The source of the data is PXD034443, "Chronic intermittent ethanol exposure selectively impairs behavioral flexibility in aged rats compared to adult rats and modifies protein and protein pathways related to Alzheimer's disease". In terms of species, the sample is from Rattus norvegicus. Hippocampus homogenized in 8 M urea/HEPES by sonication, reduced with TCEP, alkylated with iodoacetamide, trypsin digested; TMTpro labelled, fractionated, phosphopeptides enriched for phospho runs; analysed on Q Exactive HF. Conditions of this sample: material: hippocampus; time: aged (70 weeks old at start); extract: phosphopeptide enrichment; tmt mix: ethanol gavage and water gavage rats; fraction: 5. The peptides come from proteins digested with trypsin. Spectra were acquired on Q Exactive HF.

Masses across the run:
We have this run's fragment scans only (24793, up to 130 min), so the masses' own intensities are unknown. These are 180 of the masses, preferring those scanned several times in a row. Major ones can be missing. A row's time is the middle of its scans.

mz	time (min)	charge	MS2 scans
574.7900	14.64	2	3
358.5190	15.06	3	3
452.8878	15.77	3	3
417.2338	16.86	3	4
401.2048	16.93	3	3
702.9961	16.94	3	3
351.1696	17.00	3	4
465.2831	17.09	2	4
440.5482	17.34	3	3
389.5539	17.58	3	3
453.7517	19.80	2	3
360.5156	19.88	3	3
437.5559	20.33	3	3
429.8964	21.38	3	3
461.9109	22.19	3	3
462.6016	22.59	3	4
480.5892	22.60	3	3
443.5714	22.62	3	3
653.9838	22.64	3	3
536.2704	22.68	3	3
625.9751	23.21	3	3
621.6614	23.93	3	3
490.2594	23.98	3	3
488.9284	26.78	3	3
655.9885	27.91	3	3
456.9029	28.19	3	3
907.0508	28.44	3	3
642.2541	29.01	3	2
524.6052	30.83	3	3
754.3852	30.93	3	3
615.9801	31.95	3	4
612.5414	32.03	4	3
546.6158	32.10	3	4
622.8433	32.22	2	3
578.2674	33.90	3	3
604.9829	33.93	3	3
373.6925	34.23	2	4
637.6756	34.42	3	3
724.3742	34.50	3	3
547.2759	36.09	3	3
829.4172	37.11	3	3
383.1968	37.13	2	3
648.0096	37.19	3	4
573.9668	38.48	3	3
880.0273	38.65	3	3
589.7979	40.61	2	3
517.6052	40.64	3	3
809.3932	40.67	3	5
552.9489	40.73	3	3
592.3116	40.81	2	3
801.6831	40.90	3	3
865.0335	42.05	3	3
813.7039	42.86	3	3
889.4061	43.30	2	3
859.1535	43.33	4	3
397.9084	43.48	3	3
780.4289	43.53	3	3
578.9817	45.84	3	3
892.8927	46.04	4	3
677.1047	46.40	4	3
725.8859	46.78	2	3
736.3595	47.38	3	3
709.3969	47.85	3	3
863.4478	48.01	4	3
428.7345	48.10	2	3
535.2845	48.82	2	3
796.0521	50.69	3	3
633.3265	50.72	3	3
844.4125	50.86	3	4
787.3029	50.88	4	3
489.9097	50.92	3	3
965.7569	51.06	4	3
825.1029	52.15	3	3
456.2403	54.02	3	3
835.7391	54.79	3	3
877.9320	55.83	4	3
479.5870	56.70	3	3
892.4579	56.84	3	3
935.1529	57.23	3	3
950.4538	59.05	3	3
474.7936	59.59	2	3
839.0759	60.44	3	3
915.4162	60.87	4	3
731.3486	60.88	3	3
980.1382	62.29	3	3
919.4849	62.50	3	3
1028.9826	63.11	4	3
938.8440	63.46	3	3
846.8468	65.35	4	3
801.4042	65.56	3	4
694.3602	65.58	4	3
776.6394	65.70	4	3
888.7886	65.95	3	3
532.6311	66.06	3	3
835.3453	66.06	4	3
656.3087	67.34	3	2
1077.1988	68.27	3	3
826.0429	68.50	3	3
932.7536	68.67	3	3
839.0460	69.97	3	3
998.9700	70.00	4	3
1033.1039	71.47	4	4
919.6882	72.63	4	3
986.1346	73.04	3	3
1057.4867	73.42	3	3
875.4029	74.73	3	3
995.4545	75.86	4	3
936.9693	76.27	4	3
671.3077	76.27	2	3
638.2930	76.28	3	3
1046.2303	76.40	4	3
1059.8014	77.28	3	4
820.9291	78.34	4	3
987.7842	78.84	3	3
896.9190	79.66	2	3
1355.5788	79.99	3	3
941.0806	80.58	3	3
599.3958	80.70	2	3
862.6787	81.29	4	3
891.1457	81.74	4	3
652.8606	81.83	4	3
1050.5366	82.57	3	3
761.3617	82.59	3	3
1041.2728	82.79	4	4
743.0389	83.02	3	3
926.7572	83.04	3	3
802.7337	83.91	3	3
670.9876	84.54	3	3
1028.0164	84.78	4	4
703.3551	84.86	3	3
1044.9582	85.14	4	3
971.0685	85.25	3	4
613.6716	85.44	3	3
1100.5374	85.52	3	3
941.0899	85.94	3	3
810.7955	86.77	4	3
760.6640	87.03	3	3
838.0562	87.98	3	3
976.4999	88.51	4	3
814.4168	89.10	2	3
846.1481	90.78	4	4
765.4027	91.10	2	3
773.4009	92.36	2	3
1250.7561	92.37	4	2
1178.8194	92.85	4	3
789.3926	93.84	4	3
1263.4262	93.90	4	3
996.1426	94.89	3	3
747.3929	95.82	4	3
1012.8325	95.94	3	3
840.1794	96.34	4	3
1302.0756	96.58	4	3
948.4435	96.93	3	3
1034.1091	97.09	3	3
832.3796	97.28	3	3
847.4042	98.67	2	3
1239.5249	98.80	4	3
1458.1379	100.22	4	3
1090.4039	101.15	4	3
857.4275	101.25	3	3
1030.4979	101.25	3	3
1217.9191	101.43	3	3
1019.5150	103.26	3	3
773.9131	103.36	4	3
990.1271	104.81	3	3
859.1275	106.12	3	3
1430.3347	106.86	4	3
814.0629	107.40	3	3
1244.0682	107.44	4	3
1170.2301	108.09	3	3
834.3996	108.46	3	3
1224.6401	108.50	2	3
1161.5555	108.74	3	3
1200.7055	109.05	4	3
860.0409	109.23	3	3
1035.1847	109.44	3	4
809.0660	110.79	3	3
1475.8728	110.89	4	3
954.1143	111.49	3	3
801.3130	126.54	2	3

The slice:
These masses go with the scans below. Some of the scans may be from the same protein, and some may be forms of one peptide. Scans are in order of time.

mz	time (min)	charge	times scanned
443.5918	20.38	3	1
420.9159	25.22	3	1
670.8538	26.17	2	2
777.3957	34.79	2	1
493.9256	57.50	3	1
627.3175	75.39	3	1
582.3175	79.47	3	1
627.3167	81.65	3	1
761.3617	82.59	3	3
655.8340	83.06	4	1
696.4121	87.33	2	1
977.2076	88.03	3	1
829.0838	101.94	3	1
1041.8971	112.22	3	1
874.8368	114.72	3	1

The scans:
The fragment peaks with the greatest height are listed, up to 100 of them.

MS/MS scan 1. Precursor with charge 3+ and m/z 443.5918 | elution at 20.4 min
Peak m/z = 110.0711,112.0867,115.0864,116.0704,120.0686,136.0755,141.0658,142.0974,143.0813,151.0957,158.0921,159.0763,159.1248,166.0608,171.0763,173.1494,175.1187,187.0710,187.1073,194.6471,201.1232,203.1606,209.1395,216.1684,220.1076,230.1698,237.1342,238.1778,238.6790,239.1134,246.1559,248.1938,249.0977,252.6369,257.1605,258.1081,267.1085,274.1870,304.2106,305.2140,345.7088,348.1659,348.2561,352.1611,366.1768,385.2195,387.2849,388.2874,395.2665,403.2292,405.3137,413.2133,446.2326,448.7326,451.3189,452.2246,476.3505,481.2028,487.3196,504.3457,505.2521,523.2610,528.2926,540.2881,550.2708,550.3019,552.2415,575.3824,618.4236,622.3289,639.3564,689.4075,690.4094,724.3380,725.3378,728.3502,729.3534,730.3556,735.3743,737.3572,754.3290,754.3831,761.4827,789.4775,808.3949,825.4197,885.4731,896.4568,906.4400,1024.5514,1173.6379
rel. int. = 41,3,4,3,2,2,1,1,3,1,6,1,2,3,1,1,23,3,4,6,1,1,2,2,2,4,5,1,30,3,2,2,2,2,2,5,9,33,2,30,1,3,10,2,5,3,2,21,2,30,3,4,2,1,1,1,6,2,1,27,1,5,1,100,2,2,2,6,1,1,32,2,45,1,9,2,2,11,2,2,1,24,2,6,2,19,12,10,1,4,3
First choice: [TMTpro]-KAADVHEVR 70%; K[TMTpro]AADVHEVR 30%
The fragments leave the site open.
Source protein: Pyruvate kinase PKM (Pkm, P11980)
Peak identities under the best match: {"imm. H": 110.0711, "imm. R-NH3": 112.0867, "internal-AA-CO": 115.0864, "internal-AA": 143.0813, "y1-NH3+": 158.0921, "internal-AD-CO": 159.0763, "y1+": 175.1187, "internal-AD": 187.0710, "internal-VH-CO": 209.1395, "internal-VH": 237.1342, "internal-HE-CO": 239.1134, "internal-HE-H2O": 249.0977, "y2-NH3+": 257.1605, "internal-AAD": 258.1081, "internal-HE": 267.1085, "y2+": 274.1870, "intact tag": 305.2140, "b4++": 345.7088, "internal-VHE-H2O": 348.1659, "internal-DVH": 352.1611, "internal-VHE": 366.1768, "y3-H2O+": 385.2195, "y3+": 403.2292, "a1+": 405.3137, "y7++": 413.2133, "y8++": 448.7326, "a2+": 476.3505, "internal-DVHE": 481.2028, "b2-NH3+": 487.3196, "b2+": 504.3457, "y4-NH3+": 523.2610, "b7++": 528.2926, "y4+": 540.2881, "b3+": 575.3824, "y5-NH3+": 622.3289, "y5+": 639.3564, "b4+": 690.4094, "y6-NH3+": 737.3572, "y6+": 754.3831, "a5+": 761.4827, "b5+": 789.4775, "y7-NH3+": 808.3949, "y7+": 825.4197, "y8+": 896.4568}

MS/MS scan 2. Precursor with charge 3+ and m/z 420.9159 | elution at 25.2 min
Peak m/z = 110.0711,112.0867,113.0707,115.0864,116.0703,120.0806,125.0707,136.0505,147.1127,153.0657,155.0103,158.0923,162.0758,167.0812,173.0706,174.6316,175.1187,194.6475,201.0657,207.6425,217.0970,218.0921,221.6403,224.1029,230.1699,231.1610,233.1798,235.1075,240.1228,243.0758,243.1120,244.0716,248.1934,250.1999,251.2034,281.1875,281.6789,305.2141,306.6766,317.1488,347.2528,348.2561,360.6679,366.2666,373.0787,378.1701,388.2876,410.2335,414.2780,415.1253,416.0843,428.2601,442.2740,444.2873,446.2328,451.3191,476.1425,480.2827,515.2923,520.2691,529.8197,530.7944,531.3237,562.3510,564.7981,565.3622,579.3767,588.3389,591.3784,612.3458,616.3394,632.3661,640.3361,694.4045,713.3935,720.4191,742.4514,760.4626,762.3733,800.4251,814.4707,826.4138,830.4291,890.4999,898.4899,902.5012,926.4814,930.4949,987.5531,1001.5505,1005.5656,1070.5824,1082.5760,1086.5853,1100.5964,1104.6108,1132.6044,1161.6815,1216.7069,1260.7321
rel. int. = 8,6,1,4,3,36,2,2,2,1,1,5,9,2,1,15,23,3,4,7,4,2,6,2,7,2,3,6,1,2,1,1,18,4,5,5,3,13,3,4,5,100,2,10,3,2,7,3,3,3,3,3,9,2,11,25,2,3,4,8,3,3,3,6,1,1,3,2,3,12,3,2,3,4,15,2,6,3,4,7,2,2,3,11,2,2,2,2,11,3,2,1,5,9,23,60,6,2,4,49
First choice: [TMTpro]-RSTPSGPVR 90%
Source protein: RNA binding motif protein, X-linked-like-1 (Rbmxl1, D4AE41) (or a close relative)
Peak identities: {"imm. R-NH3": 112.0867, "y1-NH3+": 158.0923, "y1+": 175.1187, "b1++": 231.1610, "intact tag": 305.2141, "y6++": 306.6766, "y4+": 428.2601, "y5+": 515.2923, "b2-NH3+": 531.3237, "y6+": 612.3458, "b3-NH3+": 632.3661, "y7+": 713.3935, "y8+": 800.4251, "b6+": 890.4999, "b7+": 987.5531, "prec+": 1260.7321}

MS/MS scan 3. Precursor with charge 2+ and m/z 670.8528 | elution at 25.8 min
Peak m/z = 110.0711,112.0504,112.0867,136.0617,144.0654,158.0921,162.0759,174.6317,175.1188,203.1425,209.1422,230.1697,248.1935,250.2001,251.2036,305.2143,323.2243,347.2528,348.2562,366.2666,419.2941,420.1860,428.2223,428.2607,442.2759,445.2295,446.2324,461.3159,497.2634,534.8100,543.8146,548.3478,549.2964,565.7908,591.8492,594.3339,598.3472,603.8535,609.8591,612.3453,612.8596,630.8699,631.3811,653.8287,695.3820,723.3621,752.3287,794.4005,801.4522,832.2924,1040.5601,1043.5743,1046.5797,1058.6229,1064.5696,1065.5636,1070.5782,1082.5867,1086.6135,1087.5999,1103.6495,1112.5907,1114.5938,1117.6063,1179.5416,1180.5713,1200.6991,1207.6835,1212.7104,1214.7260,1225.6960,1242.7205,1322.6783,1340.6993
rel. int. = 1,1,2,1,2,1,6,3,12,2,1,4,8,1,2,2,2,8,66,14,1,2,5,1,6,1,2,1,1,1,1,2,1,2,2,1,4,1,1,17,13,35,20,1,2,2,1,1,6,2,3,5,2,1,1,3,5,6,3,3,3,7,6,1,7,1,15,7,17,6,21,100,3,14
Relative to scan 2, the neutral mass is about 79.97 Da heavier. Recurring here: that scan's y1+, y4+ and y6+.
First choice: [TMTpro]-RST[Phospho]PSGPVR 90%
Source protein: RNA binding motif protein, X-linked-like-1 (Rbmxl1, D4AE41) (or a close relative)
Peak identities: {"imm. R-NH3": 112.0867, "y1-NH3+": 158.0921, "y1+": 175.1188, "intact tag": 305.2143, "y4+": 428.2607, "b1+": 461.3159, "b8-H3PO4++": 534.8100, "b2+": 548.3478, "y6-H2O+": 594.3339, "y6+": 612.3453, "b3-H3PO4+": 631.3811, "y7-H3PO4+": 695.3820, "prec+": 1340.6993}

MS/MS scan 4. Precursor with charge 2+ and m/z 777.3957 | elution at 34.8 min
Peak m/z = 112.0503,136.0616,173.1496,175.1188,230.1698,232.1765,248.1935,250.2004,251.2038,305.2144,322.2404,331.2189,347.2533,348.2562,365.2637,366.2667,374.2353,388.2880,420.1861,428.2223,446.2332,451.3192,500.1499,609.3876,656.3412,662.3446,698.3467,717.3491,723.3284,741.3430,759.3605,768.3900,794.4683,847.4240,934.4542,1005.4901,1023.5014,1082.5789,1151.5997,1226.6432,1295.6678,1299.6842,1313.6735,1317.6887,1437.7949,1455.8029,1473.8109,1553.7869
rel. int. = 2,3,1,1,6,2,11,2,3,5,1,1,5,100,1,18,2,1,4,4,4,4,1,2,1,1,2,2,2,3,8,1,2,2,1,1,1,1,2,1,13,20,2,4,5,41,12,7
First choice: [TMTpro]-S[Phospho]GSGSGGASAK[TMTpro] 85%
Source protein: Serine/threonine-protein kinase WNK1 (Wnk1, Q9JIH7)
Peak identities: {"intact tag": 305.2144, "y1+": 451.3192, "y3+": 609.3876, "b5-H3PO4+": 662.3446, "prec-H2O++": 768.3900, "y6+": 794.4683, "b8-H3PO4+": 847.4240, "b9-H3PO4+": 934.4542, "b10-H3PO4+": 1005.4901, "y10+": 1082.5789, "prec+": 1553.7869}

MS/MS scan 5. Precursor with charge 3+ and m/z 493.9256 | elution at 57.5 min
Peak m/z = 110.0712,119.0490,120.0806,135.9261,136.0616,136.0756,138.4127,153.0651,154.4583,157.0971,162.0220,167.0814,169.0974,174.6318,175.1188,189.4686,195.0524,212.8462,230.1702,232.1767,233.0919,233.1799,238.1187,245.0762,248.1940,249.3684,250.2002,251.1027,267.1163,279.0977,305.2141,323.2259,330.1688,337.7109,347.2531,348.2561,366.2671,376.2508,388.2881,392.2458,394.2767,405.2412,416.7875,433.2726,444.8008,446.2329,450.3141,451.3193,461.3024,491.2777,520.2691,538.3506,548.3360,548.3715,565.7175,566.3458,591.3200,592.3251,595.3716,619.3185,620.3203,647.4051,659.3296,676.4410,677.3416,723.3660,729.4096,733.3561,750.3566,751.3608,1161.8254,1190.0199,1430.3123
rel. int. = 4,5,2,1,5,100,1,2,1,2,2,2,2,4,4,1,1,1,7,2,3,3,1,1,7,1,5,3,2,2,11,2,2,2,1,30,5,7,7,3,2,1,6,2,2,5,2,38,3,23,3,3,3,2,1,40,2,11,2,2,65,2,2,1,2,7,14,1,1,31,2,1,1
First choice: [TMTpro]-ADEMYDK[TMTpro] 99%
Source protein: Mitochondrial import receptor subunit TOM70 (Tomm70, Q75Q39)
Peak identities: {"imm. Y": 136.0756, "internal-DE": 245.0762, "internal-YD-CO": 251.1027, "internal-YD": 279.0977, "intact tag": 305.2141, "a1+": 348.2561, "b1+": 376.2508, "y1+": 451.3193, "b2+": 491.2777, "y2-H2O+": 548.3360, "y2+": 566.3458, "a3+": 592.3251, "b3+": 620.3203, "a4+": 723.3660, "y3+": 729.4096, "b4-H2O+": 733.3561, "b4+": 751.3608}

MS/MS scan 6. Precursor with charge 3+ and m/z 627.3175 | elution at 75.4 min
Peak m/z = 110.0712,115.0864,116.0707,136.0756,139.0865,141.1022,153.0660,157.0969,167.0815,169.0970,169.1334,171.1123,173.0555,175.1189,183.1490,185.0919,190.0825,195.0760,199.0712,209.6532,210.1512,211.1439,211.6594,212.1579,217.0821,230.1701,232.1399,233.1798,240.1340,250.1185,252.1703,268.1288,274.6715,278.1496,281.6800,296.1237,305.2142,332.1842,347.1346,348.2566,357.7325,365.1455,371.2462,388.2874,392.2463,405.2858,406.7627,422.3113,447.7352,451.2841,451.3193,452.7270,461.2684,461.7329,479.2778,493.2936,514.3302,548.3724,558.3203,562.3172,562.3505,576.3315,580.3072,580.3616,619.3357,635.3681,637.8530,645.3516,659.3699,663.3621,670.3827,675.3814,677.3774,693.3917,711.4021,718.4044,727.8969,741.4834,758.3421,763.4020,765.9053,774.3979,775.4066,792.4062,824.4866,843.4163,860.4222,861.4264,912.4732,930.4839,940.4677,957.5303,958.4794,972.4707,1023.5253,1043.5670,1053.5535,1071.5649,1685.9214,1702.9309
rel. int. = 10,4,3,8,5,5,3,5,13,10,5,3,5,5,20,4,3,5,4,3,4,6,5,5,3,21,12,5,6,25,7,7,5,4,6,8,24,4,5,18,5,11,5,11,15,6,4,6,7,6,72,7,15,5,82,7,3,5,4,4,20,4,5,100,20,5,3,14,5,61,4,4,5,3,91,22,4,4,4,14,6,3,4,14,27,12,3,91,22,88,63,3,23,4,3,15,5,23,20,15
First choice: [TMTpro]-SSPSES[Phospho]PLMEK[TMTpro] 99%
Source protein: Sodium-dependent phosphate transporter 1 (Slc20a1, Q9JJP0)
Peak identities: {"internal-SP-CO": 157.0969, "internal-SP-H2O": 167.0815, "internal-PL-CO": 183.1490, "internal-SP": 185.0919, "internal-SE-H2O": 199.0712, "internal-PL": 211.1439, "internal-SE": 217.0821, "y2-H2O++": 281.6800, "intact tag": 305.2142, "b1+": 392.2463, "a2+": 451.2841, "y1+": 451.3193, "y5++": 461.2684, "b2+": 479.2778, "b3-H2O+": 558.3203, "y2-H2O+": 562.3505, "b3+": 576.3315, "y2+": 580.3616, "a4+": 635.3681, "b4-H2O+": 645.3516, "b4+": 663.3621, "y3-H2O+": 693.3917, "y3+": 711.4021, "b5-H2O+": 774.3979, "b5+": 792.4062, "y4+": 824.4866, "b6-H3PO4+": 861.4264, "prec++": 940.4677, "b7-H3PO4+": 958.4794, "b8-H3PO4+": 1071.5649}

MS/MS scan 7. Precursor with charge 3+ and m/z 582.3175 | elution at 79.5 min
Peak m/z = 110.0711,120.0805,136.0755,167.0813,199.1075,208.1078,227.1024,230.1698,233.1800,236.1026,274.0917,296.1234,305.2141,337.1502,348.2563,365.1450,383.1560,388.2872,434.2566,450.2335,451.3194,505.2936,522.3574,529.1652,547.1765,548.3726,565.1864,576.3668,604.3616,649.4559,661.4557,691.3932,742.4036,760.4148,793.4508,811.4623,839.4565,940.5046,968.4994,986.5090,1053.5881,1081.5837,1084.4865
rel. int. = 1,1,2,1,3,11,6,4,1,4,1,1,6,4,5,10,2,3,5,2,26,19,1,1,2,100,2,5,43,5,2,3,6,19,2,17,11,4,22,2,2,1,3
First choice: [TMTpro]-EAVSS[Phospho]PEIPK[TMTpro] 99%
Source protein: Calmodulin-binding transcription activator 1 (Camta1, A0A8I6G9L6)
Peak identities: {"internal-PE-CO": 199.1075, "internal-PE": 227.1024, "intact tag": 305.2141, "b1+": 434.2566, "y1+": 451.3194, "b2+": 505.2936, "y2+": 548.3726, "a3+": 576.3668, "b3+": 604.3616, "y3+": 661.4557, "b4+": 691.3932, "b5-H3PO4+": 760.4148, "b7-H3PO4+": 986.5090, "b7+": 1084.4865}

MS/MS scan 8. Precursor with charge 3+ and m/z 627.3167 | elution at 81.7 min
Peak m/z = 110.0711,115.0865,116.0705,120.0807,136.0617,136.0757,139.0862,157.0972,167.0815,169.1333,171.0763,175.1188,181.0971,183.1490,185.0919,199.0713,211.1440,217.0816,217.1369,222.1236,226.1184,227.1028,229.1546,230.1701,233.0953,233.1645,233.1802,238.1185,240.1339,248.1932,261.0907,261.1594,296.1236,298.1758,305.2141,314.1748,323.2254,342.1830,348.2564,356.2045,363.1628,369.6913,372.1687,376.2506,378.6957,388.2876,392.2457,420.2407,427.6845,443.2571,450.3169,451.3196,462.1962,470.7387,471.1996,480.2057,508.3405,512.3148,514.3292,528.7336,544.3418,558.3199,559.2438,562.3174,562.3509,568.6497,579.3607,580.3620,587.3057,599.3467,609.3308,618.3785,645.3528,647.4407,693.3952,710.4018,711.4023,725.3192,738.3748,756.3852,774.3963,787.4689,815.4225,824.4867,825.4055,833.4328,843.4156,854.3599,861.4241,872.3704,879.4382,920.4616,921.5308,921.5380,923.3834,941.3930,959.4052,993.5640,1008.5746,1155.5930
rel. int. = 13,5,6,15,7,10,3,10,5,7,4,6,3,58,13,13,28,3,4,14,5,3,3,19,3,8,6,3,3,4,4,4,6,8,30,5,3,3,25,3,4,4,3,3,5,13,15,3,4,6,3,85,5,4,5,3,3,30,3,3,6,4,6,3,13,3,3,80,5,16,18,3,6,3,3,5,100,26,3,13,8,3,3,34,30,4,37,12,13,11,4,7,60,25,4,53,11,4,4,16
Same precursor as scan 6, but 6 min later. A modification may sit on another residue here, which would move the fragments between the two sites. The peaks in common include scan 6's b1+, y1+, y2+, y3+ and y4+.
First choice: [TMTpro]-SS[Phospho]PSESPLMEK[TMTpro] 99%
Source protein: Sodium-dependent phosphate transporter 1 (Slc20a1, Q9JJP0)
Peak identities: {"internal-PS-CO": 157.0972, "internal-PS-H2O": 167.0815, "internal-PL-CO": 183.1490, "internal-PS": 185.0919, "internal-SE-H2O": 199.0713, "internal-PL": 211.1440, "internal-SE": 217.0816, "internal-ME-CO": 233.0953, "internal-ME": 261.0907, "internal-SPL": 298.1758, "intact tag": 305.2141, "internal-PLM": 342.1830, "y3++": 356.2045, "b1+": 392.2457, "y1+": 451.3196, "b3-H3PO4+": 558.3199, "b2+": 559.2438, "y2-H2O+": 562.3509, "y2+": 580.3620, "b4-H3PO4+": 645.3528, "y3-H2O+": 693.3952, "y3+": 711.4023, "b4-H2O+": 725.3192, "b5-H3PO4+": 774.3963, "y4+": 824.4867, "b5-H2O+": 854.3599, "b6-H3PO4+": 861.4241, "b5+": 872.3704, "y5+": 921.5380, "b6-H2O+": 941.3930, "b6+": 959.4052, "y6+": 1008.5746}

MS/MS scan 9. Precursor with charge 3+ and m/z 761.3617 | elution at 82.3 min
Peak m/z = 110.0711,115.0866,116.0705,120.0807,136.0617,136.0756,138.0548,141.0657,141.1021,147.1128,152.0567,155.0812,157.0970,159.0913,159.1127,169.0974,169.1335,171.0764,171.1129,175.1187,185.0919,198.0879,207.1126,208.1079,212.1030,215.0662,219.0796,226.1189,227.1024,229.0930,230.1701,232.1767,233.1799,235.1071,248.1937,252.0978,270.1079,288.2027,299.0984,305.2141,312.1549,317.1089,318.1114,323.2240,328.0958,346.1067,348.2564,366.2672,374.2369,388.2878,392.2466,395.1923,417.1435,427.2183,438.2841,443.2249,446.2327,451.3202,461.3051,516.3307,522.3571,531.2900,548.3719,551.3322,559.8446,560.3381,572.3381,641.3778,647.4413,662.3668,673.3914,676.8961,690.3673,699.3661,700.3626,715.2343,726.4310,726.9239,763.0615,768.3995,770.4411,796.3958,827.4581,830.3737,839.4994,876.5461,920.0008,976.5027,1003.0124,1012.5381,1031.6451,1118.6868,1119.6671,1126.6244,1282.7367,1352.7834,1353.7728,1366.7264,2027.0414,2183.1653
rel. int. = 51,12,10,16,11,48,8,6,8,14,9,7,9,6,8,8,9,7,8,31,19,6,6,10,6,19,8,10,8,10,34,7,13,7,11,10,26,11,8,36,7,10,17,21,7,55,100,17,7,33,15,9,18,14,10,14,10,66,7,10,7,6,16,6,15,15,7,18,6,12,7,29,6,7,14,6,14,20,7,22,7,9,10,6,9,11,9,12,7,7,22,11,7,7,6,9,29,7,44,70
First choice: no peptide assigned

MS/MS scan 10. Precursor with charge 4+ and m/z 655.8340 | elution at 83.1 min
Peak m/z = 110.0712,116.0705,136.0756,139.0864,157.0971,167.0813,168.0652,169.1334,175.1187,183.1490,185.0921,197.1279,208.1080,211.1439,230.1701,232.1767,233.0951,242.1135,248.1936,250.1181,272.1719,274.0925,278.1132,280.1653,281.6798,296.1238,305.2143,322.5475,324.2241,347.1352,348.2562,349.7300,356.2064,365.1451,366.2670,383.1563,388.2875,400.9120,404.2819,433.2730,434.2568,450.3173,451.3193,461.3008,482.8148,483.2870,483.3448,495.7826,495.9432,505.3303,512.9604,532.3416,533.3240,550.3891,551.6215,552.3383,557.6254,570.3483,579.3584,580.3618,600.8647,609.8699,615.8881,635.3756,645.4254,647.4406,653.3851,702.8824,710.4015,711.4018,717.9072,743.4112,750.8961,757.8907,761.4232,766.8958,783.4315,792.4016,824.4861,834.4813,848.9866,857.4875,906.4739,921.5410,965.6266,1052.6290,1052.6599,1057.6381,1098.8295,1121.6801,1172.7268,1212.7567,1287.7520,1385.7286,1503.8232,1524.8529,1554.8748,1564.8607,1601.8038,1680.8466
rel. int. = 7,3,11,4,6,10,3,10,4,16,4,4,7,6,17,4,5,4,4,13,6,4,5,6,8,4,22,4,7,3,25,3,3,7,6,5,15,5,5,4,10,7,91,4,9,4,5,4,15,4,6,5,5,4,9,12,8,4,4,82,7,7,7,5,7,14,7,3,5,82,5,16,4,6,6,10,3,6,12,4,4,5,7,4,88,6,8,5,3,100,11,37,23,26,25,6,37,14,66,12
Relative to scan 6, the neutral mass is about 740.38 Da heavier. Recurring here: scan 6's y1+, y2+, y3+ and y4+.
First choice: [TMTpro]-EVK[TMTpro]SS[Phospho]PSES[Phospho]PLMEK[TMTpro] 90%; [TMTpro]-EVK[TMTpro]SSPS[Phospho]ES[Phospho]PLMEK[TMTpro] 5%
The fragments leave the site open.
Source protein: Sodium-dependent phosphate transporter 1 (Slc20a1, Q9JJP0)
Peak identities under the best match: {"internal-PS-CO": 157.0971, "internal-PS-H2O": 167.0813, "internal-PL-CO": 183.1490, "internal-PS": 185.0921, "internal-PL": 211.1439, "y2-H2O++": 281.6798, "intact tag": 305.2143, "y3++": 356.2064, "b1+": 434.2568, "y1+": 451.3193, "y6-H3PO4++": 495.7826, "a2+": 505.3303, "b2+": 533.3240, "y2+": 580.3618, "b6-H3PO4++": 609.8699, "b7-H3PO4++": 653.3851, "y3+": 711.4018, "b8-H3PO4++": 717.9072, "b8-H2O++": 757.8907, "b8++": 766.8958, "y4+": 824.4861, "b11-H3PO4++": 906.4739, "y5+": 921.5410, "b3+": 965.6266, "b4+": 1052.6599, "b5-H3PO4+": 1121.6801, "b7-H2O+": 1385.7286, "b9-H3PO4+": 1601.8038}

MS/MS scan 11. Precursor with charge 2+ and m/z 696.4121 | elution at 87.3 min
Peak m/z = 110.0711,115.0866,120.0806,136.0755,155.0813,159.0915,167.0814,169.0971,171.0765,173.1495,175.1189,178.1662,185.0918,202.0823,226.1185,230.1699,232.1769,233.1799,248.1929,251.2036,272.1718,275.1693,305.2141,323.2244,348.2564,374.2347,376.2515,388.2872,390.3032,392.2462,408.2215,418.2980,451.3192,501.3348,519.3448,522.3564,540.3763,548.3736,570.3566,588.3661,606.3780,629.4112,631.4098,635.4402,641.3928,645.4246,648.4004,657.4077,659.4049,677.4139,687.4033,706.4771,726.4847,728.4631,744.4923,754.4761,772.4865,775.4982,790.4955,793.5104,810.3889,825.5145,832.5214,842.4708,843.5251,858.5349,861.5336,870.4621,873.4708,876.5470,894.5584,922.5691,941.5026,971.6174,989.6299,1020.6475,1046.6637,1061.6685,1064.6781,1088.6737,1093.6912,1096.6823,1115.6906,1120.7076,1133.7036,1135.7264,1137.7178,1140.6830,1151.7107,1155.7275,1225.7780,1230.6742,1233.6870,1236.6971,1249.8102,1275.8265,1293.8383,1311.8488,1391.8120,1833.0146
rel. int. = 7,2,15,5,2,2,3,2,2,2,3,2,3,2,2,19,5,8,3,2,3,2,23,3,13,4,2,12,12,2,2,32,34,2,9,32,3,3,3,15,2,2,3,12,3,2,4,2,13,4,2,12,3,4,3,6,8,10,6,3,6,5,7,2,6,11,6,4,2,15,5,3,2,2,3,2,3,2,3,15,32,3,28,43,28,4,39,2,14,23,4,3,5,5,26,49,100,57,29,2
First choice: [TMTpro]-LTS[Phospho]AIAK[TMTpro] 95%
Source protein: Cullin-associated NEDD8-dissociated protein 1 (Cand1, P97536)
Peak identities: {"intact tag": 305.2141, "a1+": 390.3032, "b1+": 418.2980, "y1+": 451.3192, "b2-H2O+": 501.3348, "b2+": 519.3448, "y2+": 522.3564, "b3-H3PO4+": 588.3661, "y3+": 635.4402, "b4-H3PO4+": 659.4049, "prec-H2O++": 687.4033, "y4+": 706.4771, "b5-H3PO4+": 772.4865, "y5-H3PO4+": 775.4982, "a5+": 842.4708, "b6-H3PO4+": 843.5251, "b5+": 870.4621, "y5+": 873.4708, "y6-H3PO4+": 876.5470, "b6+": 941.5026, "prec+": 1391.8120}

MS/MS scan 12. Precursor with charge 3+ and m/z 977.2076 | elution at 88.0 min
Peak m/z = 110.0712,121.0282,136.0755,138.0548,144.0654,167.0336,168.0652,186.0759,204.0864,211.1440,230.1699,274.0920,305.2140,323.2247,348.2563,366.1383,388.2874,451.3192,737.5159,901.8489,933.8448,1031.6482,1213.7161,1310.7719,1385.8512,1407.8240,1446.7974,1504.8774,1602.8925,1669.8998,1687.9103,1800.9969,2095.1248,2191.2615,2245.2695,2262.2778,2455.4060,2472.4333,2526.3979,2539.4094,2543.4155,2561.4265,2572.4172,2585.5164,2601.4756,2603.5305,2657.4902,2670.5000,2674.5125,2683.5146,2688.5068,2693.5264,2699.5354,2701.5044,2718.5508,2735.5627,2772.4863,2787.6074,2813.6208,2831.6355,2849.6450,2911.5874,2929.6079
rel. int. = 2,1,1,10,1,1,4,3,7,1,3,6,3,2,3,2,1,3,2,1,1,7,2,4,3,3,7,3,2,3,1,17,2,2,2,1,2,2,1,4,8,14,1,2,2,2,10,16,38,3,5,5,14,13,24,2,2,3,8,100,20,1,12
First choice: [TMTpro]-K[TMTpro]GPAS[Phospho]PTRPAAPRPSEAPLLDL 90%
Source protein: dynamin GTPase (Dnm1, A0A8I6AHJ0)
Peak identities: {"intact tag": 305.2140, "b1+": 737.5159, "b5-H3PO4+": 1031.6482, "b8-H3PO4+": 1385.8512, "y14+": 1446.7974, "y15+": 1602.8925, "y17+": 1800.9969, "y21-H3PO4+": 2095.1248, "b16-H3PO4+": 2191.2615, "b17-H3PO4+": 2262.2778, "b19-H3PO4+": 2472.4333, "b20-H3PO4+": 2585.5164, "b20+": 2683.5146, "prec+": 2929.6079}

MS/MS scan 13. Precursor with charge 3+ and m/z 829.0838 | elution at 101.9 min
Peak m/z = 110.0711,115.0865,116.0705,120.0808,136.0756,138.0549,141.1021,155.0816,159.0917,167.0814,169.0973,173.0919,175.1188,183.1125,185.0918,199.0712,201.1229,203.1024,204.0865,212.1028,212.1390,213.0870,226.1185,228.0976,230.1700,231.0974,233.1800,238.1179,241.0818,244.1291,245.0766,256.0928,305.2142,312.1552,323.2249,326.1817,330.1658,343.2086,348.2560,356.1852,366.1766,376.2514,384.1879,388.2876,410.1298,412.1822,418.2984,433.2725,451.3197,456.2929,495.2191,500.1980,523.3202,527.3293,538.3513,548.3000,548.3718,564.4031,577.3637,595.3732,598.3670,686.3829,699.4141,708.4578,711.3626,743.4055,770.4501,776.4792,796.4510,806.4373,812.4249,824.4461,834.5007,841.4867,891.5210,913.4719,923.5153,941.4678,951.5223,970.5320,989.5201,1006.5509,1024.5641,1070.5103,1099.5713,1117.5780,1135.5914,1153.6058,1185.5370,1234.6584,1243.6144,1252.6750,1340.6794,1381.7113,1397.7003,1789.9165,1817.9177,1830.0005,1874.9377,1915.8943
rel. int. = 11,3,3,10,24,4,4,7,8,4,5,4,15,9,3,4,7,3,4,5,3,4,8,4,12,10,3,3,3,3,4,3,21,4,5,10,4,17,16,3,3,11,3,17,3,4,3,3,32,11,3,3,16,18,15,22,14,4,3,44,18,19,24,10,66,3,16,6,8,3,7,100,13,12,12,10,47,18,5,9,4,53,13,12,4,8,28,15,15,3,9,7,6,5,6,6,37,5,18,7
First choice: [TMTpro]-GADYLVTEVEN[Deamidated]GGS[Phospho]LGSK[TMTpro] 85%
Source protein: Pyruvate kinase PKM (Pkm, P11980)
Peak identities: {"imm. Y": 136.0756, "internal-VT-H2O": 183.1125, "internal-VT": 201.1229, "internal-TE-CO": 203.1024, "internal-TE-H2O": 213.0870, "internal-TE": 231.0974, "internal-EN[Deamidated]": 245.0766, "intact tag": 305.2142, "internal-VTE-H2O": 312.1552, "internal-VTE": 330.1658, "b2+": 433.2725, "y1+": 451.3197, "y2+": 538.3513, "b3+": 548.3000, "y3-H2O+": 577.3637, "y3+": 595.3732, "y4+": 708.4578, "b4+": 711.3626, "a5+": 796.4510, "b5-H2O+": 806.4373, "b5+": 824.4461, "y6-H3PO4+": 834.5007, "y7-H3PO4+": 891.5210, "b6+": 923.5153, "b7-H2O+": 1006.5509, "b7+": 1024.5641, "b8-H2O+": 1135.5914, "b8+": 1153.6058, "b9-H2O+": 1234.6584, "b9+": 1252.6750, "b10+": 1381.7113}

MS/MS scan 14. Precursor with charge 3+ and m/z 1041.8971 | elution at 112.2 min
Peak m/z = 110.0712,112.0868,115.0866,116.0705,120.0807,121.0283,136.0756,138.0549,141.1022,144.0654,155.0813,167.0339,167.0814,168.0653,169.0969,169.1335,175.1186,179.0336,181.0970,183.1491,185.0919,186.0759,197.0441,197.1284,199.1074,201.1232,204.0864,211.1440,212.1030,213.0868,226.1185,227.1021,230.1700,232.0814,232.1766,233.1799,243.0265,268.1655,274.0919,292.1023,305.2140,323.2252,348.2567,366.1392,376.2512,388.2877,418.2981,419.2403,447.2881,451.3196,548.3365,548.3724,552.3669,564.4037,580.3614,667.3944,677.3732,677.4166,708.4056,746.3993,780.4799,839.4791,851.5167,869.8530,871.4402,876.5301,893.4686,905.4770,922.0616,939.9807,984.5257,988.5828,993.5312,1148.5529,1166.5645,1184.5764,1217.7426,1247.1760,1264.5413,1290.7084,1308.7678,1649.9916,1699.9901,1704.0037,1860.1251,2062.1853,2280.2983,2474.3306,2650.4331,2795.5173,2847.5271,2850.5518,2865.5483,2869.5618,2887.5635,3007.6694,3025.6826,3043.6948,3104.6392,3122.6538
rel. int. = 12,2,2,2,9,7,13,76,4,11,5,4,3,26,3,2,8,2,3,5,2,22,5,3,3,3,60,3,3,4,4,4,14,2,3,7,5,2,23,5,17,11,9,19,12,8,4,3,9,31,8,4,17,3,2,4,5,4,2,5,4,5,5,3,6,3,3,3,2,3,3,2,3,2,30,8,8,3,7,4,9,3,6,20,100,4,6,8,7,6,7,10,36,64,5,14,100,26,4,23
First choice: [TMTpro]-AATES[Phospho]FASDPILYRPVAVALDTK[TMTpro] 95%
Source protein: Pyruvate kinase PKM (Pkm, P11980)
Peak identities: {"imm. R-NH3": 112.0868, "imm. F": 120.0807, "imm. Y": 136.0756, "internal-PVA": 268.1655, "intact tag": 305.2140, "a1+": 348.2567, "b1+": 376.2512, "b2+": 447.2881, "y1+": 451.3196, "b3+": 548.3365, "y2+": 552.3669, "y3+": 667.3944, "b4+": 677.3732, "b5-H3PO4+": 746.3993, "y4+": 780.4799, "y5+": 851.5167, "b6-H3PO4+": 893.4686, "y14-NH3++": 922.0616, "b9-H3PO4+": 1166.5645, "y9+": 1217.7426, "b9+": 1264.5413, "y12+": 1649.9916, "y14+": 1860.1251, "y16+": 2062.1853, "y18+": 2280.2983, "b21-H3PO4+": 2474.3306, "y22-H3PO4+": 2650.4331}

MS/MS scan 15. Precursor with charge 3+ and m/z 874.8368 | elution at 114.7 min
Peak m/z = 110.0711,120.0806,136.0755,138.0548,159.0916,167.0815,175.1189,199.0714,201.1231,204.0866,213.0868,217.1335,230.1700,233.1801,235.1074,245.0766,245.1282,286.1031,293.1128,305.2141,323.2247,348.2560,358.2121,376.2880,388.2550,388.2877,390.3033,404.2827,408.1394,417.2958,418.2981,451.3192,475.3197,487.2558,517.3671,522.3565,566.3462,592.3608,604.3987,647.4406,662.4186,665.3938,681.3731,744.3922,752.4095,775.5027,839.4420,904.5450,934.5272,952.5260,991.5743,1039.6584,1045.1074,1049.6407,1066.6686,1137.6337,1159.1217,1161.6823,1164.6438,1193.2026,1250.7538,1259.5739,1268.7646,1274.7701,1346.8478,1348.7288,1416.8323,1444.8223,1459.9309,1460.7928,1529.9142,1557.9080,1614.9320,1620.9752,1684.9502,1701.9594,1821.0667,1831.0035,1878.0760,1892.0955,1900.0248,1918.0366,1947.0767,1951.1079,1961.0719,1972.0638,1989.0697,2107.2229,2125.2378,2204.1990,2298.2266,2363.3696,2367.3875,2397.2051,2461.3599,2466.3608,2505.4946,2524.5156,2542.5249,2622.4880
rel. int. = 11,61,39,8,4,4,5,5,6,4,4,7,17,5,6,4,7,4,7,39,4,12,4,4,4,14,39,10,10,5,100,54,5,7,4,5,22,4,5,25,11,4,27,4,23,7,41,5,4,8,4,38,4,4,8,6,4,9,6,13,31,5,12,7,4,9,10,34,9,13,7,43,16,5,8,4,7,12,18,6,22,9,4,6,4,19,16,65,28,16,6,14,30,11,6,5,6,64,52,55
First choice: [TMTpro]-IPFLESLGLPSPPRS[Phospho]PVK[TMTpro] 99%
Source protein: Isoform 3 of Electrogenic sodium bicarbonate cotransporter 1 (Slc4a4, Q9JI66-3) (or a close relative)
Peak identities: {"imm. F": 120.0806, "intact tag": 305.2141, "internal-PFL": 358.2121, "a1+": 390.3033, "b1+": 418.2981, "y1+": 451.3192, "internal-PFLE": 487.2558, "y3+": 647.4406, "b3+": 662.4186, "b4+": 775.5027, "b5+": 904.5450, "y5-H2O+": 952.5260, "b6+": 991.5743, "y7-H3PO4+": 1066.6686, "b8+": 1161.6823, "y7+": 1164.6438, "y9-H3PO4+": 1250.7538, "b9+": 1274.7701, "y9+": 1348.7288, "y13-H3PO4+": 1620.9752, "b15-H3PO4+": 1878.0760, "y15+": 1961.0719, "y17-H3PO4+": 2107.2229, "prec+": 2622.4880}

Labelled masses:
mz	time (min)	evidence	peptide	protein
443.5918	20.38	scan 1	[TMTpro]-KAADVHEVR (site uncertain)	Pkm
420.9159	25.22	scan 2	[TMTpro]-RSTPSGPVR	Rbmxl1 (or a close relative)
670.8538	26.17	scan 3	[TMTpro]-RST[Phospho]PSGPVR	Rbmxl1 (or a close relative)
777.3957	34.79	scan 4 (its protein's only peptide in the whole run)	[TMTpro]-S[Phospho]GSGSGGASAK[TMTpro]	Wnk1 (rests on one peptide)
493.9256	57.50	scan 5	[TMTpro]-ADEMYDK[TMTpro]	Tomm70
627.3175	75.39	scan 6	[TMTpro]-SSPSES[Phospho]PLMEK[TMTpro]	Slc20a1
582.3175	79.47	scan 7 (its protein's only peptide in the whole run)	[TMTpro]-EAVSS[Phospho]PEIPK[TMTpro]	Camta1 (rests on one peptide)
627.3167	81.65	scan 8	[TMTpro]-SS[Phospho]PSESPLMEK[TMTpro]	Slc20a1
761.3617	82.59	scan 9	unknown	-
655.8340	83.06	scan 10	[TMTpro]-EVK[TMTpro]SS[Phospho]PSES[Phospho]PLMEK[TMTpro] (site uncertain)	Slc20a1
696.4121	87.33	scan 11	[TMTpro]-LTS[Phospho]AIAK[TMTpro]	Cand1
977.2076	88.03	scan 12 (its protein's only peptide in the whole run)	[TMTpro]-K[TMTpro]GPAS[Phospho]PTRPAAPRPSEAPLLDL	Dnm1 (rests on one peptide)
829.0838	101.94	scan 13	[TMTpro]-GADYLVTEVEN[Deamidated]GGS[Phospho]LGSK[TMTpro]	Pkm
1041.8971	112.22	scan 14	[TMTpro]-AATES[Phospho]FASDPILYRPVAVALDTK[TMTpro]	Pkm
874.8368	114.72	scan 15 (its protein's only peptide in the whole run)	[TMTpro]-IPFLESLGLPSPPRS[Phospho]PVK[TMTpro]	Slc4a4 (or a close relative) (rests on one peptide)

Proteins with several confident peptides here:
- Scans 1, 13 and 14: 3 peptides of Pyruvate kinase PKM (Pkm, P11980). These scans cover residues 93-115, 189-206 and 247-255 of its 531 residues.
- Scans 6, 8 and 10: 2 peptides of Sodium-dependent phosphate transporter 1 (Slc20a1, Q9JJP0). These scans cover residues 265-278 of its 681 residues.